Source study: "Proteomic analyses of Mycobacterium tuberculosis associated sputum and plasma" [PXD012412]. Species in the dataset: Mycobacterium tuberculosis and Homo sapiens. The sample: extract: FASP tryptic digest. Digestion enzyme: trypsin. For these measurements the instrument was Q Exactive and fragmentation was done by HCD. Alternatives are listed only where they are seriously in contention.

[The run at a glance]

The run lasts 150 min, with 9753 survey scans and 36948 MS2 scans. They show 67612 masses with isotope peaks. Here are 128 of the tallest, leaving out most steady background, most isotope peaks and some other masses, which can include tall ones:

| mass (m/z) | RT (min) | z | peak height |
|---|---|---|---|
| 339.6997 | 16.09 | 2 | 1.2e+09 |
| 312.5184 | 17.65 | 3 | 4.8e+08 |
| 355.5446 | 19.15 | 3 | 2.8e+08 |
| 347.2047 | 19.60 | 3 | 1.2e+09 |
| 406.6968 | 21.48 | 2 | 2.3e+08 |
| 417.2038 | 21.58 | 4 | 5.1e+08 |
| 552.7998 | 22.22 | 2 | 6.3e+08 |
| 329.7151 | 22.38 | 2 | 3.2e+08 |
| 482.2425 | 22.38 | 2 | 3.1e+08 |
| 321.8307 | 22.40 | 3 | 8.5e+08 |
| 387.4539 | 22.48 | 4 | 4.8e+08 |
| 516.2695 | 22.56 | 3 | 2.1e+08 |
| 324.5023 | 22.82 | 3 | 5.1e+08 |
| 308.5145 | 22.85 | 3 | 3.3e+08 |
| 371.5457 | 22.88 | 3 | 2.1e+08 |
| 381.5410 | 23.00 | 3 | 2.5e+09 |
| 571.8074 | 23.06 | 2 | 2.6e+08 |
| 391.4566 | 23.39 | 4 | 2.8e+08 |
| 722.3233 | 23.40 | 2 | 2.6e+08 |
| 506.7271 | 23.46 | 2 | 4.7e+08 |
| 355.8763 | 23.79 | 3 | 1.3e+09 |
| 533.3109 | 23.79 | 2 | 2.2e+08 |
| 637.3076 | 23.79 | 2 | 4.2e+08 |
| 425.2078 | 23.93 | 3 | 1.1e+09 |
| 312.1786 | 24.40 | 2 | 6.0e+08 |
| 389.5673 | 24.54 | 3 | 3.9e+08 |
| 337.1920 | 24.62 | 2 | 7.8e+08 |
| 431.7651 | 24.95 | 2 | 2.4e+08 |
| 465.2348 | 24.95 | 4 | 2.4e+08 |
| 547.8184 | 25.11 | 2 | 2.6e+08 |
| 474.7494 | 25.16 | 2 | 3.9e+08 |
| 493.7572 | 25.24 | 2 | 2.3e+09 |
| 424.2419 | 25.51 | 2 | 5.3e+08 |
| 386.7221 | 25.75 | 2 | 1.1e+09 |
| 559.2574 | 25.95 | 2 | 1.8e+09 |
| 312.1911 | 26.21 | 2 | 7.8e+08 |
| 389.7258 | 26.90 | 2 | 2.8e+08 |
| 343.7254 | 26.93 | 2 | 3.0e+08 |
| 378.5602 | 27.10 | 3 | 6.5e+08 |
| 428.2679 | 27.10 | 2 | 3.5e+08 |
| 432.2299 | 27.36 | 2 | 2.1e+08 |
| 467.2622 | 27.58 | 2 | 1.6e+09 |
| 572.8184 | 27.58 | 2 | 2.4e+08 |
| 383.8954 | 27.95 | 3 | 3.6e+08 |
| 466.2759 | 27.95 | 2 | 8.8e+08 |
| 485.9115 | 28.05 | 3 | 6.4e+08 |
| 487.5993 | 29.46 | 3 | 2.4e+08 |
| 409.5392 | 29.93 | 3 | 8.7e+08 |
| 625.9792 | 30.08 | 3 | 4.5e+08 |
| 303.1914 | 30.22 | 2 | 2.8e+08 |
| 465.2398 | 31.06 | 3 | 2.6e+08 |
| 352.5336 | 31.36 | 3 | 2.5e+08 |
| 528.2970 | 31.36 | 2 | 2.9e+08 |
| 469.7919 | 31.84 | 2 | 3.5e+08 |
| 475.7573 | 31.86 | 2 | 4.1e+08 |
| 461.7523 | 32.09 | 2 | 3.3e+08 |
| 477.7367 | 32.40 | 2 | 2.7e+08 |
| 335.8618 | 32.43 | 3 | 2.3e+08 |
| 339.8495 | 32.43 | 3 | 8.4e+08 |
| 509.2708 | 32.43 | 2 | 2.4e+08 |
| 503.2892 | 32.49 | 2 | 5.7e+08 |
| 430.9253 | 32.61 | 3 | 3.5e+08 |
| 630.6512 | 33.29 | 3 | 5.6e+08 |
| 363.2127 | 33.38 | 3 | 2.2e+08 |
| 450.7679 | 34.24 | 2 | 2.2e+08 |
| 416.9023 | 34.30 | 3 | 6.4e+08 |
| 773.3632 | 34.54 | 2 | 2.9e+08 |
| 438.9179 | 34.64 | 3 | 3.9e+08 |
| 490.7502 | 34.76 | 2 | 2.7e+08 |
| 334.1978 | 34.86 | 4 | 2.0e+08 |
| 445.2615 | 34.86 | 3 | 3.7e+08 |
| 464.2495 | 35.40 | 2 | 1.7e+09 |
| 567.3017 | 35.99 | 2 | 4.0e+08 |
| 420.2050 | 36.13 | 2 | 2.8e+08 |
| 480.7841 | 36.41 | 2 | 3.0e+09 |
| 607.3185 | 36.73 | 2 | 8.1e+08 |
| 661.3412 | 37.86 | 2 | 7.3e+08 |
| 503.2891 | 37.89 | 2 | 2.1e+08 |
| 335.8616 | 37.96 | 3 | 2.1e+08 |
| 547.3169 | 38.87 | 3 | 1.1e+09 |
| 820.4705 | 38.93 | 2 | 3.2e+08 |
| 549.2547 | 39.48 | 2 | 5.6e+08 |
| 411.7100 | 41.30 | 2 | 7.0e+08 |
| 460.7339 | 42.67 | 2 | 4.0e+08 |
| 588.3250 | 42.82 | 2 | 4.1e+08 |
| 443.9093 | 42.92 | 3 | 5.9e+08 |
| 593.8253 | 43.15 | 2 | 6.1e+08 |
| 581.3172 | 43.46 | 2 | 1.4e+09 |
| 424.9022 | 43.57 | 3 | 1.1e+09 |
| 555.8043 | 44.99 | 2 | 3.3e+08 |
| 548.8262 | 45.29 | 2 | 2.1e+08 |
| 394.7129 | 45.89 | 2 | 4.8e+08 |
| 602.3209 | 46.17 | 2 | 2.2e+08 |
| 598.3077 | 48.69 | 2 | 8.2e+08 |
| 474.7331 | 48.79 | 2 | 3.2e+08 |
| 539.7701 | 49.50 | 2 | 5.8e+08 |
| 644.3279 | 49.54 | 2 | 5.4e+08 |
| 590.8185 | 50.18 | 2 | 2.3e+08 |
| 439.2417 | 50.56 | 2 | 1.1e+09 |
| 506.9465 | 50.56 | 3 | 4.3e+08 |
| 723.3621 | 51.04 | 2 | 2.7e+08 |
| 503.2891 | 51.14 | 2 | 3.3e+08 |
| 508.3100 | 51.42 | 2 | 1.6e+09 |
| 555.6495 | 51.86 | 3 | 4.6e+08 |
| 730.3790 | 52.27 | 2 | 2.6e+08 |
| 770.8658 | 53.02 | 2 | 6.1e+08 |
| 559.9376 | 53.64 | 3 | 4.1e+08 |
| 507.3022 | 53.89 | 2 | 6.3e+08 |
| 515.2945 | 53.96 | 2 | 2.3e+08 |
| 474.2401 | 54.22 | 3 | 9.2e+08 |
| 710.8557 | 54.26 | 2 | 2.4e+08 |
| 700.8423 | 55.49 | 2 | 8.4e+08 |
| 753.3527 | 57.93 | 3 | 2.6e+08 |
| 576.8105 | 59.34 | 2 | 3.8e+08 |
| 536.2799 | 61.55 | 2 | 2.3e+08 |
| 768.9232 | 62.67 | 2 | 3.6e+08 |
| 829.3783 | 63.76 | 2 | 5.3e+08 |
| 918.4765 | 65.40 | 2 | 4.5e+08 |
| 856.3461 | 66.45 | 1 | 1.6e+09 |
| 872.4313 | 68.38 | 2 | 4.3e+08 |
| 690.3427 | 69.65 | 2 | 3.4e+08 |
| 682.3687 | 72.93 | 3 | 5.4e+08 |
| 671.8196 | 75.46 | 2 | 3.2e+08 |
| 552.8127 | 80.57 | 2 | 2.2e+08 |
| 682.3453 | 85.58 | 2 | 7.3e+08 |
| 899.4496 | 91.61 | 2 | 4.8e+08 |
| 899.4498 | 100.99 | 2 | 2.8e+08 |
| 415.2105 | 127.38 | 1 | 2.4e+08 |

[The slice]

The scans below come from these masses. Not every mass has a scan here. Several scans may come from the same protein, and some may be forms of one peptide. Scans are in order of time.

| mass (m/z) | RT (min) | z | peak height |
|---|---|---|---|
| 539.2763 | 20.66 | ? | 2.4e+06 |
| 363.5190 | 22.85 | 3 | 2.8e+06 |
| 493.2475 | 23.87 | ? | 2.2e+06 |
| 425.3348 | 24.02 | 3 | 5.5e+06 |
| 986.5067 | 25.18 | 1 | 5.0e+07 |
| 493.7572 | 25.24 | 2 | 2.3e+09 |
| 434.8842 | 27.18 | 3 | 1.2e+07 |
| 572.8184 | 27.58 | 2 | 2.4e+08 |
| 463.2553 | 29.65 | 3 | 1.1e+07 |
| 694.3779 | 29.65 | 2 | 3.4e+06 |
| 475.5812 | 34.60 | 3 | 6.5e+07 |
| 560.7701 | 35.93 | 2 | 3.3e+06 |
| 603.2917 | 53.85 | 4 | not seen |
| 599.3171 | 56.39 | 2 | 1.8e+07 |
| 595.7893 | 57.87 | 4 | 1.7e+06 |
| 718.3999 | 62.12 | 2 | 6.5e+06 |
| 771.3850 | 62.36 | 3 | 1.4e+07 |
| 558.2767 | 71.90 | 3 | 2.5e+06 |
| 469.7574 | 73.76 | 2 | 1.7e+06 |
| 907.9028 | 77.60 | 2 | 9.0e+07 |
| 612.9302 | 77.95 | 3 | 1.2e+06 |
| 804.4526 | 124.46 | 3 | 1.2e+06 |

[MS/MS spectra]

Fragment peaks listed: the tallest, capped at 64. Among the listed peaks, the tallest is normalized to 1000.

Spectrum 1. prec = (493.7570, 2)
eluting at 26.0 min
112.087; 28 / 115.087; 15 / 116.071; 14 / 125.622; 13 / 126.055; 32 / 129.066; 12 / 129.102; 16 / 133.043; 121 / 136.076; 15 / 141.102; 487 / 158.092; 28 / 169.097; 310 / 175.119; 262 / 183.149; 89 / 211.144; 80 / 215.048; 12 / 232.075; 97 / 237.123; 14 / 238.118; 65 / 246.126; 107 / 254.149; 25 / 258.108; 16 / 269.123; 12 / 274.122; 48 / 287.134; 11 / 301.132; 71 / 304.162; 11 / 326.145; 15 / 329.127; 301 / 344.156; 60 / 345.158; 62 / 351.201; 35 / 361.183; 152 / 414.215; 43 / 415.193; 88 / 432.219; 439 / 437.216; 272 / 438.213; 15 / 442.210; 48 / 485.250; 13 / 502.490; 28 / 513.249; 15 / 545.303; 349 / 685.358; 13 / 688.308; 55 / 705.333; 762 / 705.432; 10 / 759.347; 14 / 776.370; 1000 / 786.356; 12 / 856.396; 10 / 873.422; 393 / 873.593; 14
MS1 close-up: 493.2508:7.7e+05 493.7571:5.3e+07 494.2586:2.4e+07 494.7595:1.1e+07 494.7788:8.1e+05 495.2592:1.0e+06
Assignment: IPAC(+57.02)IAGER
Probability correct: 0.99
Protein: Neutrophil defensin 1 (DEFA1, P59665) (or a close relative)
Labelled peaks: y1 175.12 | y2 304.16 | y3 361.18 | y4 432.22 | y5 545.30 | y6 705.33 | y7 776.37 | y8 873.42 | y8^2+ 437.22 | b2 211.14 | b4 442.21 | y1-17 158.09 | y2-17 287.13 | y3-17 344.16 | y4-17 415.19 | y6-17 688.31 | y7-17 759.35 | y8-17 856.40 | a2 183.15 | a4 414.22 | internal AG 129.07 | internal PA-28 141.10 | internal PA 169.10 | internal AC(+57.02) 232.08 | internal C(+57.02)I-28 246.13 | internal AGE 258.11 | internal C(+57.02)I 274.12 | internal PAC(+57.02) 329.13 | internal AC(+57.02)I 345.16 | internal PAC(+57.02)IA 513.25 | imm R-17 112.09 | imm C(cam) 133.04

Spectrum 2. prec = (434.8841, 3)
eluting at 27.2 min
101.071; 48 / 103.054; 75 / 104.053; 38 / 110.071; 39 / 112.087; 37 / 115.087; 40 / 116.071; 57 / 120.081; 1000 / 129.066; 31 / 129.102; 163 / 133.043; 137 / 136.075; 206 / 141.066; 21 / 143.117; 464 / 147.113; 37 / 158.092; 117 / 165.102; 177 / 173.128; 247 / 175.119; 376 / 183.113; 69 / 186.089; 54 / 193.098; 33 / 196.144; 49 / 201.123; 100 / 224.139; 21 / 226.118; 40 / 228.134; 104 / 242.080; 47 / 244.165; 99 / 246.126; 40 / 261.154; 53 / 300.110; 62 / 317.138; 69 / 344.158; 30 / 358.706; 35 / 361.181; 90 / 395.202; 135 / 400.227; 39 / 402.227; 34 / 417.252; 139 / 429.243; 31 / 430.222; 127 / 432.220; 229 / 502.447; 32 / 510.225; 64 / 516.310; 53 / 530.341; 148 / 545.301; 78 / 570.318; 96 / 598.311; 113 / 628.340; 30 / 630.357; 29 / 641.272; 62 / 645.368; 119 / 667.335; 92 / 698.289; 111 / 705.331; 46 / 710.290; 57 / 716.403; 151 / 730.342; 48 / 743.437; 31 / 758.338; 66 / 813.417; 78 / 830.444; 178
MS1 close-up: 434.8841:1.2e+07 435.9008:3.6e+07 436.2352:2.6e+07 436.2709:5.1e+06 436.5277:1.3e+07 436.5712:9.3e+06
Against scan 1, the neutral mass is about 316.13 Da heavier. The peaks in common include scan 1's y1, y3, y4, y5 and y6. Shifted by that mass: that scan's b4 to 758.34 (b6 here).
Assignment: C(+57.02)RIPAC(+57.02)IAGER
Probability correct: 0.99
Protein: Neutrophil defensin 1 (DEFA1, P59665) (or a close relative)
Labelled peaks: y1 175.12 | y3 361.18 | y4 432.22 | y5 545.30 | y6 705.33 | b2 317.14 | b3 430.22 | b5 598.31 | b6 758.34 | y1-17 158.09 | y3-17 344.16 | b2-17 300.11 | a1 133.04 | a3 402.23 | a5 570.32 | a6 730.34 | imm R-17 112.09

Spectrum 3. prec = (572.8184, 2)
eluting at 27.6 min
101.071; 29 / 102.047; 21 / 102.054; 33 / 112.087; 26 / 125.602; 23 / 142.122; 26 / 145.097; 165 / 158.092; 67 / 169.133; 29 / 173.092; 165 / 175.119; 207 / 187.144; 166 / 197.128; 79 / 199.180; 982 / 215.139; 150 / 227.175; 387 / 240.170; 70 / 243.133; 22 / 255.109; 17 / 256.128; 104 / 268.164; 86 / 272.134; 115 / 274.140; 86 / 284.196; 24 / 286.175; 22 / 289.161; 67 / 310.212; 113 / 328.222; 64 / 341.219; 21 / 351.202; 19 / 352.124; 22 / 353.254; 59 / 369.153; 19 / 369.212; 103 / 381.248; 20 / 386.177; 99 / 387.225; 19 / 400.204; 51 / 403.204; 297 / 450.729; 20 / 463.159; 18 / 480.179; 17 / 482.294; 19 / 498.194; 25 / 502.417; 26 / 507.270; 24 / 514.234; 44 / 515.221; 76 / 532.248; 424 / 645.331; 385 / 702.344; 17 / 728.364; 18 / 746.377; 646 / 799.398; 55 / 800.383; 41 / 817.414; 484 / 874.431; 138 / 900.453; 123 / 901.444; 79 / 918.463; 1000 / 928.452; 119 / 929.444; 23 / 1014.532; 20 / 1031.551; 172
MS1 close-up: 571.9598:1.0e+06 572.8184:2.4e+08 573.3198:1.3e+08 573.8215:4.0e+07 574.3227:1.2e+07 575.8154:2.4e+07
Assignment: ILTATIENNR
Probability correct: 0.99
Protein: Keratin, type I cytoskeletal 13 (KRT13, P13646) (or a close relative), a common contaminant
Labelled peaks: y1 175.12 | y2 289.16 | y3 403.20 | y4 532.25 | y5 645.33 | y6 746.38 | y7 817.41 | y8 918.46 | y9 1031.55 | b2 227.18 | b3 328.22 | y1-17 158.09 | y2-17 272.13 | y3-17 386.18 | y4-18 514.23 | y4-17 515.22 | y6-18 728.36 | y7-18 799.40 | y7-17 800.38 | y7-18^2+ 400.20 | y8-18 900.45 | y8-17 901.44 | y8-18^2+ 450.73 | y9-18^2+ 507.27 | b3-18 310.21 | b4-18 381.25 | b5-18 482.29 | a2 199.18 | internal TA-28 145.10 | internal TA 173.09 | internal LT-28 187.14 | internal LT-18 197.13 | internal LT 215.14 | internal IE 243.13 | internal TAT-18 256.13 | internal LTA-18 268.16 | internal TAT 274.14 | internal LTA 286.18 | internal LTAT 387.23 | imm E 102.05 | imm R-17 112.09

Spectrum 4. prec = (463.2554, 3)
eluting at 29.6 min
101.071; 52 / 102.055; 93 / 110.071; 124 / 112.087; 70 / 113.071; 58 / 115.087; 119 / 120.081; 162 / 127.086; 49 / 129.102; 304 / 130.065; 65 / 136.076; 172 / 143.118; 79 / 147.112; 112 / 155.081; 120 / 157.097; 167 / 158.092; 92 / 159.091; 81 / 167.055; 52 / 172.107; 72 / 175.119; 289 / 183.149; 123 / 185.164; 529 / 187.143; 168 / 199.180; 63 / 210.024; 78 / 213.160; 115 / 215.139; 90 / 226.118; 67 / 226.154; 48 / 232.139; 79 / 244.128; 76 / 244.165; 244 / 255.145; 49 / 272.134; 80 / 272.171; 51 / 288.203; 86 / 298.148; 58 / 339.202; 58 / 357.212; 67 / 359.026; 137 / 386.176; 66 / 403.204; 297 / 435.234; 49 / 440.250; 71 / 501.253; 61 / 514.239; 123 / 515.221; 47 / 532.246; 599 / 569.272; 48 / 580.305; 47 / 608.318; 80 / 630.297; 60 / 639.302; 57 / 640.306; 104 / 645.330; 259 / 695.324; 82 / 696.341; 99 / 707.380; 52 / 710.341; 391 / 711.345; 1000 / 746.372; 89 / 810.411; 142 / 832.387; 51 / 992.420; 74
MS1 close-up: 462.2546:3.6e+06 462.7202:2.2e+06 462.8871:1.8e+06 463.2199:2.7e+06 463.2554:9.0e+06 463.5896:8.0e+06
Against scan 3, the neutral mass is about 243.12 Da heavier. The peaks in common include scan 3's y1, y3, y4, y5 and y6.
Assignment: DKILTATIENNR
Probability correct: 0.99
Protein: Keratin, type I cytoskeletal 13 (KRT13, P13646) (or a close relative), a common contaminant
Labelled peaks: y1 175.12 | y3 403.20 | y4 532.25 | y5 645.33 | y6 746.37 | b2 244.13 | b3 357.21 | y1-17 158.09 | y2-17 272.13 | y3-17 386.18 | y4-18 514.24 | y4-17 515.22 | b2-18 226.12 | b3-18 339.20 | imm E 102.06 | imm R-17 112.09

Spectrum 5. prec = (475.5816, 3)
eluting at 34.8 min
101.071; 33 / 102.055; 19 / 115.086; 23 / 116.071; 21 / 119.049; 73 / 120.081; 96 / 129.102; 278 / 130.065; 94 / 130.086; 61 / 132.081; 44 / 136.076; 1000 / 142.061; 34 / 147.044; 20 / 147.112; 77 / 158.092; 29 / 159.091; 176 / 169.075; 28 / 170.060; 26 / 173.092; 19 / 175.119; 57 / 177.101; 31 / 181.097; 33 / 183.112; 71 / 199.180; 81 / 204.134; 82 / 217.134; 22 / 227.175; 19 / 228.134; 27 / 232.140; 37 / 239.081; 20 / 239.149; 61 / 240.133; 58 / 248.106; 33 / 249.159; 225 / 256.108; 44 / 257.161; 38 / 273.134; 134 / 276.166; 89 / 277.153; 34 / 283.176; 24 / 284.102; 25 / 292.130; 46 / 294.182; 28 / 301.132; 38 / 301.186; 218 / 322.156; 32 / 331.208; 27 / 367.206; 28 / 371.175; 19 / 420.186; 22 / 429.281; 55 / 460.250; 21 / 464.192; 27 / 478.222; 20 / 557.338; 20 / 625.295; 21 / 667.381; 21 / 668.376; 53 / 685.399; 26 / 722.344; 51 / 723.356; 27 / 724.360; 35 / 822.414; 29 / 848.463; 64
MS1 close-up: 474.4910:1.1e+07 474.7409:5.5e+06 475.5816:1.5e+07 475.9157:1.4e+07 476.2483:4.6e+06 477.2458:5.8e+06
Assignment: YLNWYQQKPGK
Probability correct: 0.99
Protein: Immunoglobulin kappa variable 1-39 (IGKV1-39, P01597) (or a close relative)
Labelled peaks: y1 147.11 | y2 204.13 | y3 301.19 | y4 429.28 | y5 557.34 | y6 685.40 | y7 848.46 | b2 277.15 | y1-18 129.10 | y1-17 130.09 | y3-18 283.18 | y6-17 668.38 | a2 249.16 | internal LN 228.13 | internal QK 257.16 | internal YQ 292.13 | internal YQQ 420.19 | internal NWY 464.19 | imm Q 101.07 | imm Y 136.08 | imm W 159.09

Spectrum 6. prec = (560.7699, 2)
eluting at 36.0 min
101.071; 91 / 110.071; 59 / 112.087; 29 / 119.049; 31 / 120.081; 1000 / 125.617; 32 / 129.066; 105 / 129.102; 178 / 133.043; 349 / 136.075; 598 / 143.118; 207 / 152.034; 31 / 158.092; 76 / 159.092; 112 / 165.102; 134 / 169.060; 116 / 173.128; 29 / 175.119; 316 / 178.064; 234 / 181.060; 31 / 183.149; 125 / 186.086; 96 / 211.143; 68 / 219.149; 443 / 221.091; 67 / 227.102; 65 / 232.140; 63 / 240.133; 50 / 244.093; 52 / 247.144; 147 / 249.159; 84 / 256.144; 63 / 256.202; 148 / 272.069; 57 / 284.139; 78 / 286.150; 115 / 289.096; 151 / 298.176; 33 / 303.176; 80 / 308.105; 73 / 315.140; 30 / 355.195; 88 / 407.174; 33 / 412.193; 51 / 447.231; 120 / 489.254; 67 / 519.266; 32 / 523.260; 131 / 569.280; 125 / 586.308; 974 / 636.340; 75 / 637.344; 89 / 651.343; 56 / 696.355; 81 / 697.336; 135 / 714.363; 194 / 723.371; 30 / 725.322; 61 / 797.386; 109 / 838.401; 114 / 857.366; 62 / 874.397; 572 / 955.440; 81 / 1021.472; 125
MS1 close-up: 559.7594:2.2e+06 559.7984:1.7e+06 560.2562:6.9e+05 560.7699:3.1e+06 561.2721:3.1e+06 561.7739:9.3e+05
Assignment: VFC(+57.02)QPWQR
Probability correct: 0.99
Protein: Complement factor I (CFI, P05156)
Labelled peaks: y1 175.12 | y2 303.18 | y3 489.25 | y4 586.31 | y5 714.36 | y6 874.40 | y7 1021.47 | b2 247.14 | b3 407.17 | y1-17 158.09 | y2-17 286.15 | y4-17 569.28 | y5-17 697.34 | y6-17 857.37 | a2 219.15 | internal PW-28 256.14 | internal PW 284.14 | internal C(+57.02)Q 289.10 | internal FC(+57.02) 308.11 | imm Q 101.07 | imm R-17 112.09 | imm F 120.08 | imm C(cam) 133.04 | imm W 159.09

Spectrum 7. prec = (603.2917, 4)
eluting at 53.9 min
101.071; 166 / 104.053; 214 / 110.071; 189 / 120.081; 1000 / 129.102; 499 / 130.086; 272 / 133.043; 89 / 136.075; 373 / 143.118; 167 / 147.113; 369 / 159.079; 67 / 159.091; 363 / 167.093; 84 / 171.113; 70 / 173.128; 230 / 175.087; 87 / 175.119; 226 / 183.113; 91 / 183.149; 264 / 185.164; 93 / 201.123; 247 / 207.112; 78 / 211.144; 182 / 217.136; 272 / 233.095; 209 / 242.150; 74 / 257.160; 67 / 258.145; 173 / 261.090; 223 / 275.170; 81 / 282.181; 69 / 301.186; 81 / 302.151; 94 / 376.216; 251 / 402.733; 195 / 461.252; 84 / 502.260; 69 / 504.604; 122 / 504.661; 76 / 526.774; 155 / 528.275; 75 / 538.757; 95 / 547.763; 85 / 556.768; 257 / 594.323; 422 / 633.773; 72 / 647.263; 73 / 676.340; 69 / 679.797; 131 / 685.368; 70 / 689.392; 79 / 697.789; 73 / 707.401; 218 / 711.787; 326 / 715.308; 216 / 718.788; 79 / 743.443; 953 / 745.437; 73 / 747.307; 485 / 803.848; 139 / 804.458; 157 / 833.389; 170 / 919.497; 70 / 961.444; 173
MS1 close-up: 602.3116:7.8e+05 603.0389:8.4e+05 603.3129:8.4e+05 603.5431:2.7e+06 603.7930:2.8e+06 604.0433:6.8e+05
Assignment: KGDTFSC(+57.02)M(+15.99)VGH(+57.02)EALPLAFTQK
Probability correct: 0.25
Close rivals: none of these (0.75)
Protein: Immunoglobulin heavy constant alpha 1 (IGHA1, P01876), if the peptide is right
Labelled peaks: y1 147.11 | y2 275.17 | y3 376.22 | y5 594.32 | y6 707.40 | y7 804.46 | y7^2+ 402.73 | b11^2+ 647.26 | b12^2+ 711.79 | b13^2+ 747.31 | b14^2+ 803.85 | y1-18 129.10 | y1-17 130.09 | y2-18 257.16 | y2-17 258.15 | y6-18 689.39 | y12-17^2+ 676.34 | internal ALP 282.18 | imm Q 101.07 | imm M 104.05 | imm H 110.07 | imm F 120.08 | imm C(cam) 133.04

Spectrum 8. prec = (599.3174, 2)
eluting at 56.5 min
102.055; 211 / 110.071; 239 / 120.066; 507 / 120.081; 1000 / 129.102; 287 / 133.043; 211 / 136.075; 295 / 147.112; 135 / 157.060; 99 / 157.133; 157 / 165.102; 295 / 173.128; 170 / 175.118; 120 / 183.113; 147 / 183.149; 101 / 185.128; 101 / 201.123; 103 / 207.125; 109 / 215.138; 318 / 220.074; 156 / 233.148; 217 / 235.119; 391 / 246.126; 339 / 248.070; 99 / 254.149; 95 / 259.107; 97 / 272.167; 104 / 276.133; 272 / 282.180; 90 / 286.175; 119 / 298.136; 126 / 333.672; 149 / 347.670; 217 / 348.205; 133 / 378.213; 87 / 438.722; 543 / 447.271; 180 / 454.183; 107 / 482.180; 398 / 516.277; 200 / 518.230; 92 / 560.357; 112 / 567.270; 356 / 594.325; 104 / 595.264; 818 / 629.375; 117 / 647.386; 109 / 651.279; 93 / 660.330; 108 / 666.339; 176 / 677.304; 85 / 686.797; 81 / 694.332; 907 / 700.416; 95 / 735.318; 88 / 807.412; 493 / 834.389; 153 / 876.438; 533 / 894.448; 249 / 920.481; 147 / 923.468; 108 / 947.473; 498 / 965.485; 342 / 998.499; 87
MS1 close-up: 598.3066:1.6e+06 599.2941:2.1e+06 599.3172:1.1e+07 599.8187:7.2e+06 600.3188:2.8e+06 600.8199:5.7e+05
Assignment: C(+57.02)SPHLVLSALT
Probability correct: 0.99
Protein: Hemopexin (HPX, P02790)
Labelled peaks: y1 120.07 | y2 233.15 | b2 248.07 | b4 482.18 | b5 595.26 | b5^2+ 298.14 | b6 694.33 | b6^2+ 347.67 | b7 807.41 | b8 894.45 | b9 965.49 | y1-18 102.06 | y2-18 215.14 | y3-18 286.18 | b8-18 876.44 | b8-18^2+ 438.72 | b9-18 947.47 | a1 133.04 | a2 220.07 | a4 454.18 | a5 567.27 | a6 666.34 | internal AL-28 157.13 | internal LS-28 173.13 | internal LS-18 183.11 | internal AL 185.13 | internal LS 201.12 | internal PH-28 207.13 | internal PH 235.12 | internal PHL 348.21 | internal PHLV 447.27 | internal PHLVL 560.36 | internal PHLVLS 647.39 | imm H 110.07

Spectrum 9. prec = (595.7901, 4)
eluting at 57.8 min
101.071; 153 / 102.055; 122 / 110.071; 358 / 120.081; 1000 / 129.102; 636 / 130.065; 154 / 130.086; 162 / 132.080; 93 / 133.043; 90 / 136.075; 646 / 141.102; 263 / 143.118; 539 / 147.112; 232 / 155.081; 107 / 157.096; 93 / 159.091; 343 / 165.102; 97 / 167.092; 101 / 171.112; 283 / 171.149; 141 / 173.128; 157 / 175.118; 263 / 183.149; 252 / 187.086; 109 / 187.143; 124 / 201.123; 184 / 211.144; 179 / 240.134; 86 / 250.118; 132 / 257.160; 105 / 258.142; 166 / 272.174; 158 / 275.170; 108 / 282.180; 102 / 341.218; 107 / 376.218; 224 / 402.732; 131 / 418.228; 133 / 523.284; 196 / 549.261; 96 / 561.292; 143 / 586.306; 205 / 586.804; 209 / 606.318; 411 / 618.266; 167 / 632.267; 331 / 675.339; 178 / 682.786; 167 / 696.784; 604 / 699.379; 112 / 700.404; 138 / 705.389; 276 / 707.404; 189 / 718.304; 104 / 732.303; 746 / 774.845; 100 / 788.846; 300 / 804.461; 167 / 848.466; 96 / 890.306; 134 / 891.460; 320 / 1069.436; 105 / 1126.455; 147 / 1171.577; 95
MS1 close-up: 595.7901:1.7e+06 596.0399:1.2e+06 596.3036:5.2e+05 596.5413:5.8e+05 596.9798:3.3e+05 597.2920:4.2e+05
Assignment: (+43.01)-KGDTFSC(+57.02)MVGHEALPLAFTQK
Probability correct: 0.35
Close rivals: none of these (0.65)
Protein: Immunoglobulin heavy constant alpha 1 (IGHA1, P01876), if the peptide is right
Labelled peaks: y1 147.11 | y2 275.17 | y3 376.22 | y4 523.28 | y6 707.40 | y7 804.46 | y7^2+ 402.73 | b9 1069.44 | b10 1126.46 | b11^2+ 632.27 | b12^2+ 696.78 | b13^2+ 732.30 | b14^2+ 788.85 | y1-18 129.10 | y1-17 130.09 | y2-18 257.16 | y2-17 258.14 | internal ALP 282.18 | imm Q 101.07 | imm E 102.06 | imm H 110.07 | imm F 120.08 | imm C(cam) 133.04

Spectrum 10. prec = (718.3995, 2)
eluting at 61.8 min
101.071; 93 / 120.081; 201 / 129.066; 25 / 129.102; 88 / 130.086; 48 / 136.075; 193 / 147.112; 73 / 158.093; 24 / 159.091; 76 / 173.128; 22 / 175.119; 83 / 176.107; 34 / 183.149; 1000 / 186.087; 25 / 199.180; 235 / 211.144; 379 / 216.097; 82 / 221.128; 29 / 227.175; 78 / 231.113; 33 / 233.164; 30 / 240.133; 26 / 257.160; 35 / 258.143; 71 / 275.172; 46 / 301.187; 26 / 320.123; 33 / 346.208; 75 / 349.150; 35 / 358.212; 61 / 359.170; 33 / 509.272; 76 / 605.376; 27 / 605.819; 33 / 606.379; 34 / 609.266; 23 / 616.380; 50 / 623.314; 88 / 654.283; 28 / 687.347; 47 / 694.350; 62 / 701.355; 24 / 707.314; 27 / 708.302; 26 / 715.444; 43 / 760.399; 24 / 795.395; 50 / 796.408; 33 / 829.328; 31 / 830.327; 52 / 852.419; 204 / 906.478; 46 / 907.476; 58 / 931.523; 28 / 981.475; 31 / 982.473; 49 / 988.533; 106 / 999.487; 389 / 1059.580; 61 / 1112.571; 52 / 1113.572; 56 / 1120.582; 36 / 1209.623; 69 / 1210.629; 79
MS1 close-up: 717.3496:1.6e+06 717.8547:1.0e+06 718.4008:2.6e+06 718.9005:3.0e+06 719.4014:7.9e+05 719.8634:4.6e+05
Assignment: IIPIFGTANYAQK
Probability correct: 0.99
Protein: Immunoglobulin heavy variable 1-69D (IGHV1-69D, A0A0B4J2H0) (or a close relative)
Labelled peaks: y1 147.11 | y2 275.17 | y3 346.21 | y4 509.27 | y5 623.31 | y6 694.35 | y7 795.40 | y8 852.42 | y9 999.49 | y10 1112.57 | y11 1209.62 | b2 227.18 | y1-18 129.10 | y1-17 130.09 | y2-18 257.16 | y2-17 258.14 | y9-18 981.48 | a2 199.18 | internal ANY 349.15 | internal PIF 358.21 | imm Q 101.07 | imm F 120.08 | imm Y 136.08 | y10 iso1 1113.57 | y11 iso1 1210.63

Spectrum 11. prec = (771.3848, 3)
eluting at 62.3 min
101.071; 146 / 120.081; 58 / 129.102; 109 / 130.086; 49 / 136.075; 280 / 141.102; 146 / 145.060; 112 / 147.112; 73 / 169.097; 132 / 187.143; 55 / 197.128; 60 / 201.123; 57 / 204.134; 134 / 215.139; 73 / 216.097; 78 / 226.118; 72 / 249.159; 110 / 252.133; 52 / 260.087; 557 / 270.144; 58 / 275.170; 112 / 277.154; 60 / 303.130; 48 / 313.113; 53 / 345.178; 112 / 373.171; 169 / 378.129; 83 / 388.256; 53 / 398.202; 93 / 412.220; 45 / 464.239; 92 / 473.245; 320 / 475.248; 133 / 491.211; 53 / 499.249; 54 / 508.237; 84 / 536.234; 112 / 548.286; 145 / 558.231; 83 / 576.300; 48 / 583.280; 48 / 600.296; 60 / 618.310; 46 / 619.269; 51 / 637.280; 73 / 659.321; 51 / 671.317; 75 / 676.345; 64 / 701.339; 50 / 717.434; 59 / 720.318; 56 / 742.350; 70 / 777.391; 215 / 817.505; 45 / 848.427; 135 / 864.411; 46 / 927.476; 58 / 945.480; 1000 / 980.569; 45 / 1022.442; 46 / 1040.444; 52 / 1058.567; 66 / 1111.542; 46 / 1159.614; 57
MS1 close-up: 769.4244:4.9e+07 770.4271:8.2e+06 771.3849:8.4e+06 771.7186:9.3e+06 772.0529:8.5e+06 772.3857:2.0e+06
Assignment: SGDLYTTSSQLTLPATQC(+57.02)LAGK
Probability correct: 0.99
Protein: Immunoglobulin heavy constant alpha 1 (IGHA1, P01876)
Labelled peaks: y1 147.11 | y2 204.13 | y3 275.17 | y4 388.26 | y5 548.29 | y6 676.35 | y7 777.39 | y8 848.43 | y9 945.48 | y9^2+ 473.25 | y10 1058.57 | y11 1159.61 | b2 145.06 | b3 260.09 | b4 373.17 | b5 536.23 | b6 637.28 | b10 1040.44 | y1-18 129.10 | y1-17 130.09 | y6-17 659.32 | y9-18 927.48 | y9-18^2+ 464.24 | b6-18 619.27 | b7-18 720.32 | b10-18 1022.44 | a4 345.18 | a5 508.24 | internal PA-28 141.10 | internal PA 169.10 | internal LT-28 187.14 | internal LT-18 197.13 | internal LT 215.14 | internal SQ 216.10 | internal LY-28 249.16 | internal PAT-18 252.13 | internal PAT 270.14 | internal LY 277.15 | internal SSQ 303.13 | internal PATQ 398.20 | internal PATQC(+57.02) 558.23 | internal PATQC(+57.02)L 671.32 | imm Q 101.07 | imm Y 136.08

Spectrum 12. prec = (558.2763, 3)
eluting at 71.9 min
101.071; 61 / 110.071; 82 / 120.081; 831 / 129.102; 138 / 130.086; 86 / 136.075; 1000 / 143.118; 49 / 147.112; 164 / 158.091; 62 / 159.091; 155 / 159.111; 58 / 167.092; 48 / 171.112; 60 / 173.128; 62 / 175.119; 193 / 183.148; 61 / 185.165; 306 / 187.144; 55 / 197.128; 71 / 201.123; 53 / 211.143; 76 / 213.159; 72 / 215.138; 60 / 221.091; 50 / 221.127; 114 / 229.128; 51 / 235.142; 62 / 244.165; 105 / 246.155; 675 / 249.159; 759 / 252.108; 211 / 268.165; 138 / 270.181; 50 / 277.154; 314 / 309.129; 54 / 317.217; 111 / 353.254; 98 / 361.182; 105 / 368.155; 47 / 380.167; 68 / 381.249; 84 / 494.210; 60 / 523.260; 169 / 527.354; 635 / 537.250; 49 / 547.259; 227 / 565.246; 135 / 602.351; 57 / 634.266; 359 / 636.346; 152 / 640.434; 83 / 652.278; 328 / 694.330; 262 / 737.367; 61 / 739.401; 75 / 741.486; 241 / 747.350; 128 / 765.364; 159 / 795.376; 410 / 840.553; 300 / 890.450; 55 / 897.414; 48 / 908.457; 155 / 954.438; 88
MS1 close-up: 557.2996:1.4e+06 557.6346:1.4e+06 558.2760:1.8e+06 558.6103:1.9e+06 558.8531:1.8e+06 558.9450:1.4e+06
Assignment: GH(+57.02)GAGGASILTFWDAR
Probability correct: 0.45
Close rivals: (+57.02)-GHGAGGASILTFWDAR (0.25); none of these (0.30)
Protein: Alpha-amylase 1A (AMY1A, P0DUB6) (or a close relative), if the peptide is right
Labelled peaks (first sequence): y1 175.12 | y2 246.16 | y3 361.18 | y4 547.26 | y5 694.33 | y6 795.38 | y7 908.46 | b2 252.11 | b3 309.13 | b4 380.17 | b6 494.21 | b7 565.25 | b8 652.28 | b9 765.36 | y1-17 158.09 | y2-17 229.13 | y7-18 890.45 | b8-18 634.27 | b9-18 747.35 | a7 537.25 | a9 737.37 | internal SI-28 173.13 | internal LT-28 187.14 | internal LT-18 197.13 | internal SI 201.12 | internal LT 215.14 | imm H 110.07 | imm F 120.08 | imm W 159.09

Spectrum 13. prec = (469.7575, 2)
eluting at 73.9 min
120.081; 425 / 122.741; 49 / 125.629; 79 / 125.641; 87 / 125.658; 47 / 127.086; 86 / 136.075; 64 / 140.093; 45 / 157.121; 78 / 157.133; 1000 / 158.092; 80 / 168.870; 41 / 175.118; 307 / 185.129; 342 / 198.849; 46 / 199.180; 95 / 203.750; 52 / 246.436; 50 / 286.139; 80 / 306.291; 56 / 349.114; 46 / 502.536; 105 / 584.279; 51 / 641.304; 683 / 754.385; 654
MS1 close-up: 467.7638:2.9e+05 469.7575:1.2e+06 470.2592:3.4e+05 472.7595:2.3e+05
Assignment: ALLGDFFR
Probability correct: 0.98
Protein: Cathelicidin antimicrobial peptide (CAMP, P49913)
Labelled peaks: y1 175.12 | y4 584.28 | y5 641.30 | y6 754.39 | b2 185.13 | y1-17 158.09 | a2 157.13 | internal LGD 286.14 | imm F 120.08

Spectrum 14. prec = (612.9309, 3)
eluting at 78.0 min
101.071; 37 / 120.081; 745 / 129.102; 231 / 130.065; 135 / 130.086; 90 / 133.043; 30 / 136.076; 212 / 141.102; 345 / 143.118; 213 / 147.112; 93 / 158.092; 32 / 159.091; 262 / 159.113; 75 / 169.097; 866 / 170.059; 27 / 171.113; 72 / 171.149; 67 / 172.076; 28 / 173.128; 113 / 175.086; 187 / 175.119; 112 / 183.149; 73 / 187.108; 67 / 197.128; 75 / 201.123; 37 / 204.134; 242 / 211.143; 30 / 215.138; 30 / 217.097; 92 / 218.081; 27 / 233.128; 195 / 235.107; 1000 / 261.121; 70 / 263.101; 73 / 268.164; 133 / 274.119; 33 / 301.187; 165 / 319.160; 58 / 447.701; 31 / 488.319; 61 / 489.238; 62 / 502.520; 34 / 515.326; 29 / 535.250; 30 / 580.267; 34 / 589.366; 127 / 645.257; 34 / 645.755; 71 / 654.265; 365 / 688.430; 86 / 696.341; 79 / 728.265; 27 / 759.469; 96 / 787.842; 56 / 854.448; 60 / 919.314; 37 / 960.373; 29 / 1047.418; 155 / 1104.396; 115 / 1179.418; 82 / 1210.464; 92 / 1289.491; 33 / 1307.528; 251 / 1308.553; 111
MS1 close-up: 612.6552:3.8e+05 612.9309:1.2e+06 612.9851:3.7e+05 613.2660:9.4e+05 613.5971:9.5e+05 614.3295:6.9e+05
Assignment: DFPAVPYSGWDFNDGK and a sodium ion in place of a proton (+21.982 Da), position not fixed by the fragments
Probability correct: 0.90
Protein: Alpha-amylase 1A (AMY1A, P0DUB6) (or a close relative)
Labelled peaks: y1 147.11 | y2 204.13 | y3 319.16 | y5 580.27 | y8 960.37 | y9 1047.42 | y10 1210.46 | y11 1307.53 | y11^2+ 654.27 | y14^2+ 787.84 | b2 263.10 | y1-18 129.10 | y1-17 130.09 | y2-17 187.11 | y11-18^2+ 645.26 | y11-17^2+ 645.76 | a2 235.11 | internal PA-28 141.10 | internal AV-28 143.12 | internal PA 169.10 | internal AV 171.11 | internal VP 197.13 | internal PY-28 233.13 | internal PY 261.12 | internal PAV 268.16 | internal PYSGWD(+21.98) 728.27 | imm F 120.08 | imm Y 136.08 | imm W 159.09

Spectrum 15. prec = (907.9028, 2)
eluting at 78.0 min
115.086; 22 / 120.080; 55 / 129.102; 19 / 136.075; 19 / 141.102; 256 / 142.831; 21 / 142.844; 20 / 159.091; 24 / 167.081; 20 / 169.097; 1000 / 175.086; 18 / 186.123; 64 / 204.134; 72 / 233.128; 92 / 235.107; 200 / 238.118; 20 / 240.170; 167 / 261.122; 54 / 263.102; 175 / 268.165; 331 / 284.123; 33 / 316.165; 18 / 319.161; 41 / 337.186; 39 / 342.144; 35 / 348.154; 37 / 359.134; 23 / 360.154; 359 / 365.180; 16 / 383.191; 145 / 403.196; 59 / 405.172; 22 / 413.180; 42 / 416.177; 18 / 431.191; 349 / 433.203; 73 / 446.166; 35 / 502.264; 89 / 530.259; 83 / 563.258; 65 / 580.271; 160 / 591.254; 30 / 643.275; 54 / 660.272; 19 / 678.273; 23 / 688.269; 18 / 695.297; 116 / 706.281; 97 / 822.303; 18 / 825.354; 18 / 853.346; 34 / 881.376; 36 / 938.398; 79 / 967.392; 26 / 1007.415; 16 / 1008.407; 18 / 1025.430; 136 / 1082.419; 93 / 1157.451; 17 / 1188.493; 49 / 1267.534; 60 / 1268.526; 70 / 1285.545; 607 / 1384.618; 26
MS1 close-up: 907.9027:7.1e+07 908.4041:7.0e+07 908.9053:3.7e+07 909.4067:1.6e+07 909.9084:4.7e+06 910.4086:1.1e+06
Against scan 14, the neutral mass is about 21.98 Da lighter. Shared peaks include scan 14's b2, y2, y3 and y5. Moved by the same mass, divided by the ion's charge: that scan's y8 to 938.40, y9 to 1025.43, y10 to 1188.49, y11 to 1285.55, y11^2+ to 643.28.
Assignment: DFPAVPYSGWDFNDGK
Probability correct: 0.99
Protein: Alpha-amylase 1A (AMY1A, P0DUB6) (or a close relative)
Labelled peaks: y2 204.13 | y3 319.16 | y4 433.20 | y5 580.27 | y6 695.30 | y7 881.38 | y8 938.40 | y9 1025.43 | y10 1188.49 | y11 1285.55 | y11^2+ 643.28 | y12 1384.62 | b2 263.10 | b3 360.15 | b4 431.19 | b5 530.26 | y1-18 129.10 | y2-18 186.12 | y4-17 416.18 | y6-17 678.27 | y9-18 1007.42 | y9-17 1008.41 | y11-18 1267.53 | y11-17 1268.53 | b3-18 342.14 | b4-18 413.18 | a2 235.11 | a4 403.20 | a5 502.26 | internal PA-28 141.10 | internal PA 169.10 | internal PY-28 233.13 | internal PY 261.12 | internal PAV 268.17 | internal FPA 316.17 | internal PYS 348.15 | internal GWD 359.13 | internal PYSG 405.17 | internal SGWD 446.17 | internal PYSGW 591.25 | internal PYSGWD 706.28 | imm F 120.08 | imm Y 136.08 | imm W 159.09

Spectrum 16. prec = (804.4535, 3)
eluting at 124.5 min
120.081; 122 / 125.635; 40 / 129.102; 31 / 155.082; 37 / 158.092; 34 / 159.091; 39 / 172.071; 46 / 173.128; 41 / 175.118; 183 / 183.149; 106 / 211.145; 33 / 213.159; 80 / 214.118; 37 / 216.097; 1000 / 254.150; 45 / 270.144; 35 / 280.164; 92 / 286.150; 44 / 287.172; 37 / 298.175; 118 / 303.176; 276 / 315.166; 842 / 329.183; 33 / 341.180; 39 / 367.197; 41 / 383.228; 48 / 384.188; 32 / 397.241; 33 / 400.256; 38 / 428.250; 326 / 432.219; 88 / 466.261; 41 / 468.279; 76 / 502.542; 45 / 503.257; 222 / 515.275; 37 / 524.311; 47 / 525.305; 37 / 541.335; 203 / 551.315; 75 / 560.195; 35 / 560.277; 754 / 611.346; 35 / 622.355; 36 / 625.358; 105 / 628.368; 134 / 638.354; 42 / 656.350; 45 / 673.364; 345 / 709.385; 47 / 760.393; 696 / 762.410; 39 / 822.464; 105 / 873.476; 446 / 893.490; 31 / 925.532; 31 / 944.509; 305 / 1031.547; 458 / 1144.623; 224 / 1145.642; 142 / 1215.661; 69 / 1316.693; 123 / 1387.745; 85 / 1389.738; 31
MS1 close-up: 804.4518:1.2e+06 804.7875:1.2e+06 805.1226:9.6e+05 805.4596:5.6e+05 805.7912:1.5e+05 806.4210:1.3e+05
Assignment: TNVLLSPLSVATALSALSLGAEQR
Probability correct: 0.99
Protein: Pigment epithelium-derived factor (SERPINF1, P36955)
Labelled peaks: y1 175.12 | y2 303.18 | y3 432.22 | y4 503.26 | y5 560.28 | y6 673.36 | y7 760.39 | y8 873.48 | y9 944.51 | y10 1031.55 | y11 1144.62 | y12 1215.66 | y14 1387.75 | b2 216.10 | b3 315.17 | b4 428.25 | b5 541.34 | b6 628.37 | b9 925.53 | y1-17 158.09 | y2-17 286.15 | b5-17 524.31 | b6-17 611.35 | a3 287.17 | a4 400.26 | internal PL-28 183.15 | internal PL 211.15 | internal VL 213.16 | internal NV 214.12 | internal LSP-18 280.16 | internal LSP 298.18 | internal SLGA 329.18 | internal PLSV 397.24 | internal PLSVA 468.28

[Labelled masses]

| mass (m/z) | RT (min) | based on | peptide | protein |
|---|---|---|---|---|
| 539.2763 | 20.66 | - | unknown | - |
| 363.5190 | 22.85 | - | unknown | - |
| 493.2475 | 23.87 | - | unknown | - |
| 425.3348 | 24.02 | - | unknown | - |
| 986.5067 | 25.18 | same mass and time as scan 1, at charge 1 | IPAC(+57.02)IAGER | DEFA1 (or a close relative) |
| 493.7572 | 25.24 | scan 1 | IPAC(+57.02)IAGER | DEFA1 (or a close relative) |
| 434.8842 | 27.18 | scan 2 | C(+57.02)RIPAC(+57.02)IAGER | DEFA1 (or a close relative) |
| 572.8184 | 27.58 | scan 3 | ILTATIENNR | KRT13 (or a close relative), a contaminant |
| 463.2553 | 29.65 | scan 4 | DKILTATIENNR | KRT13 (or a close relative), a contaminant |
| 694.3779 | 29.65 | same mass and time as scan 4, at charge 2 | DKILTATIENNR | KRT13 (or a close relative), a contaminant |
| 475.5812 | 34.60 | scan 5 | YLNWYQQKPGK | IGKV1-39 (or a close relative) |
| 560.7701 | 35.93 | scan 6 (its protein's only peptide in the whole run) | VFC(+57.02)QPWQR | CFI (rests on one peptide) |
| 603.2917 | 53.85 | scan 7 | KGDTFSC(+57.02)M(+15.99)VGH(+57.02)EALPLAFTQK (only a guess) | IGHA1, if the peptide is right |
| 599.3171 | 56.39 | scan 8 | C(+57.02)SPHLVLSALT | HPX |
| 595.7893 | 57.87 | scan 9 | (+43.01)-KGDTFSC(+57.02)MVGHEALPLAFTQK (only a guess) | IGHA1, if the peptide is right |
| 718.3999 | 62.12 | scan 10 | IIPIFGTANYAQK | IGHV1-69D (or a close relative) |
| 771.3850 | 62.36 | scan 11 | SGDLYTTSSQLTLPATQC(+57.02)LAGK | IGHA1 |
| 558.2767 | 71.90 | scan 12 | GH(+57.02)GAGGASILTFWDAR (only a guess) | AMY1A (or a close relative), if the peptide is right |
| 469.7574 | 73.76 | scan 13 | ALLGDFFR | CAMP |
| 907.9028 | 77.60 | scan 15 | DFPAVPYSGWDFNDGK | AMY1A (or a close relative) |
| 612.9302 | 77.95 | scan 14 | DFPAVPYSGWDFNDGK with a sodium ion in place of a proton (+21.982 Da) (unlocalised) | AMY1A (or a close relative) |
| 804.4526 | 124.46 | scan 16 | TNVLLSPLSVATALSALSLGAEQR | SERPINF1 |

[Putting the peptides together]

- Scans 1 and 2: 2 peptides of Neutrophil defensin 1 (DEFA1, P59665). These scans cover residues 68-78 of its 94 residues. Each could also come from a close relative.
- Scans 3 and 4: 2 peptides of Keratin, type I cytoskeletal 13 (KRT13, P13646), a common contaminant. These scans cover residues 164-175 of its 458 residues.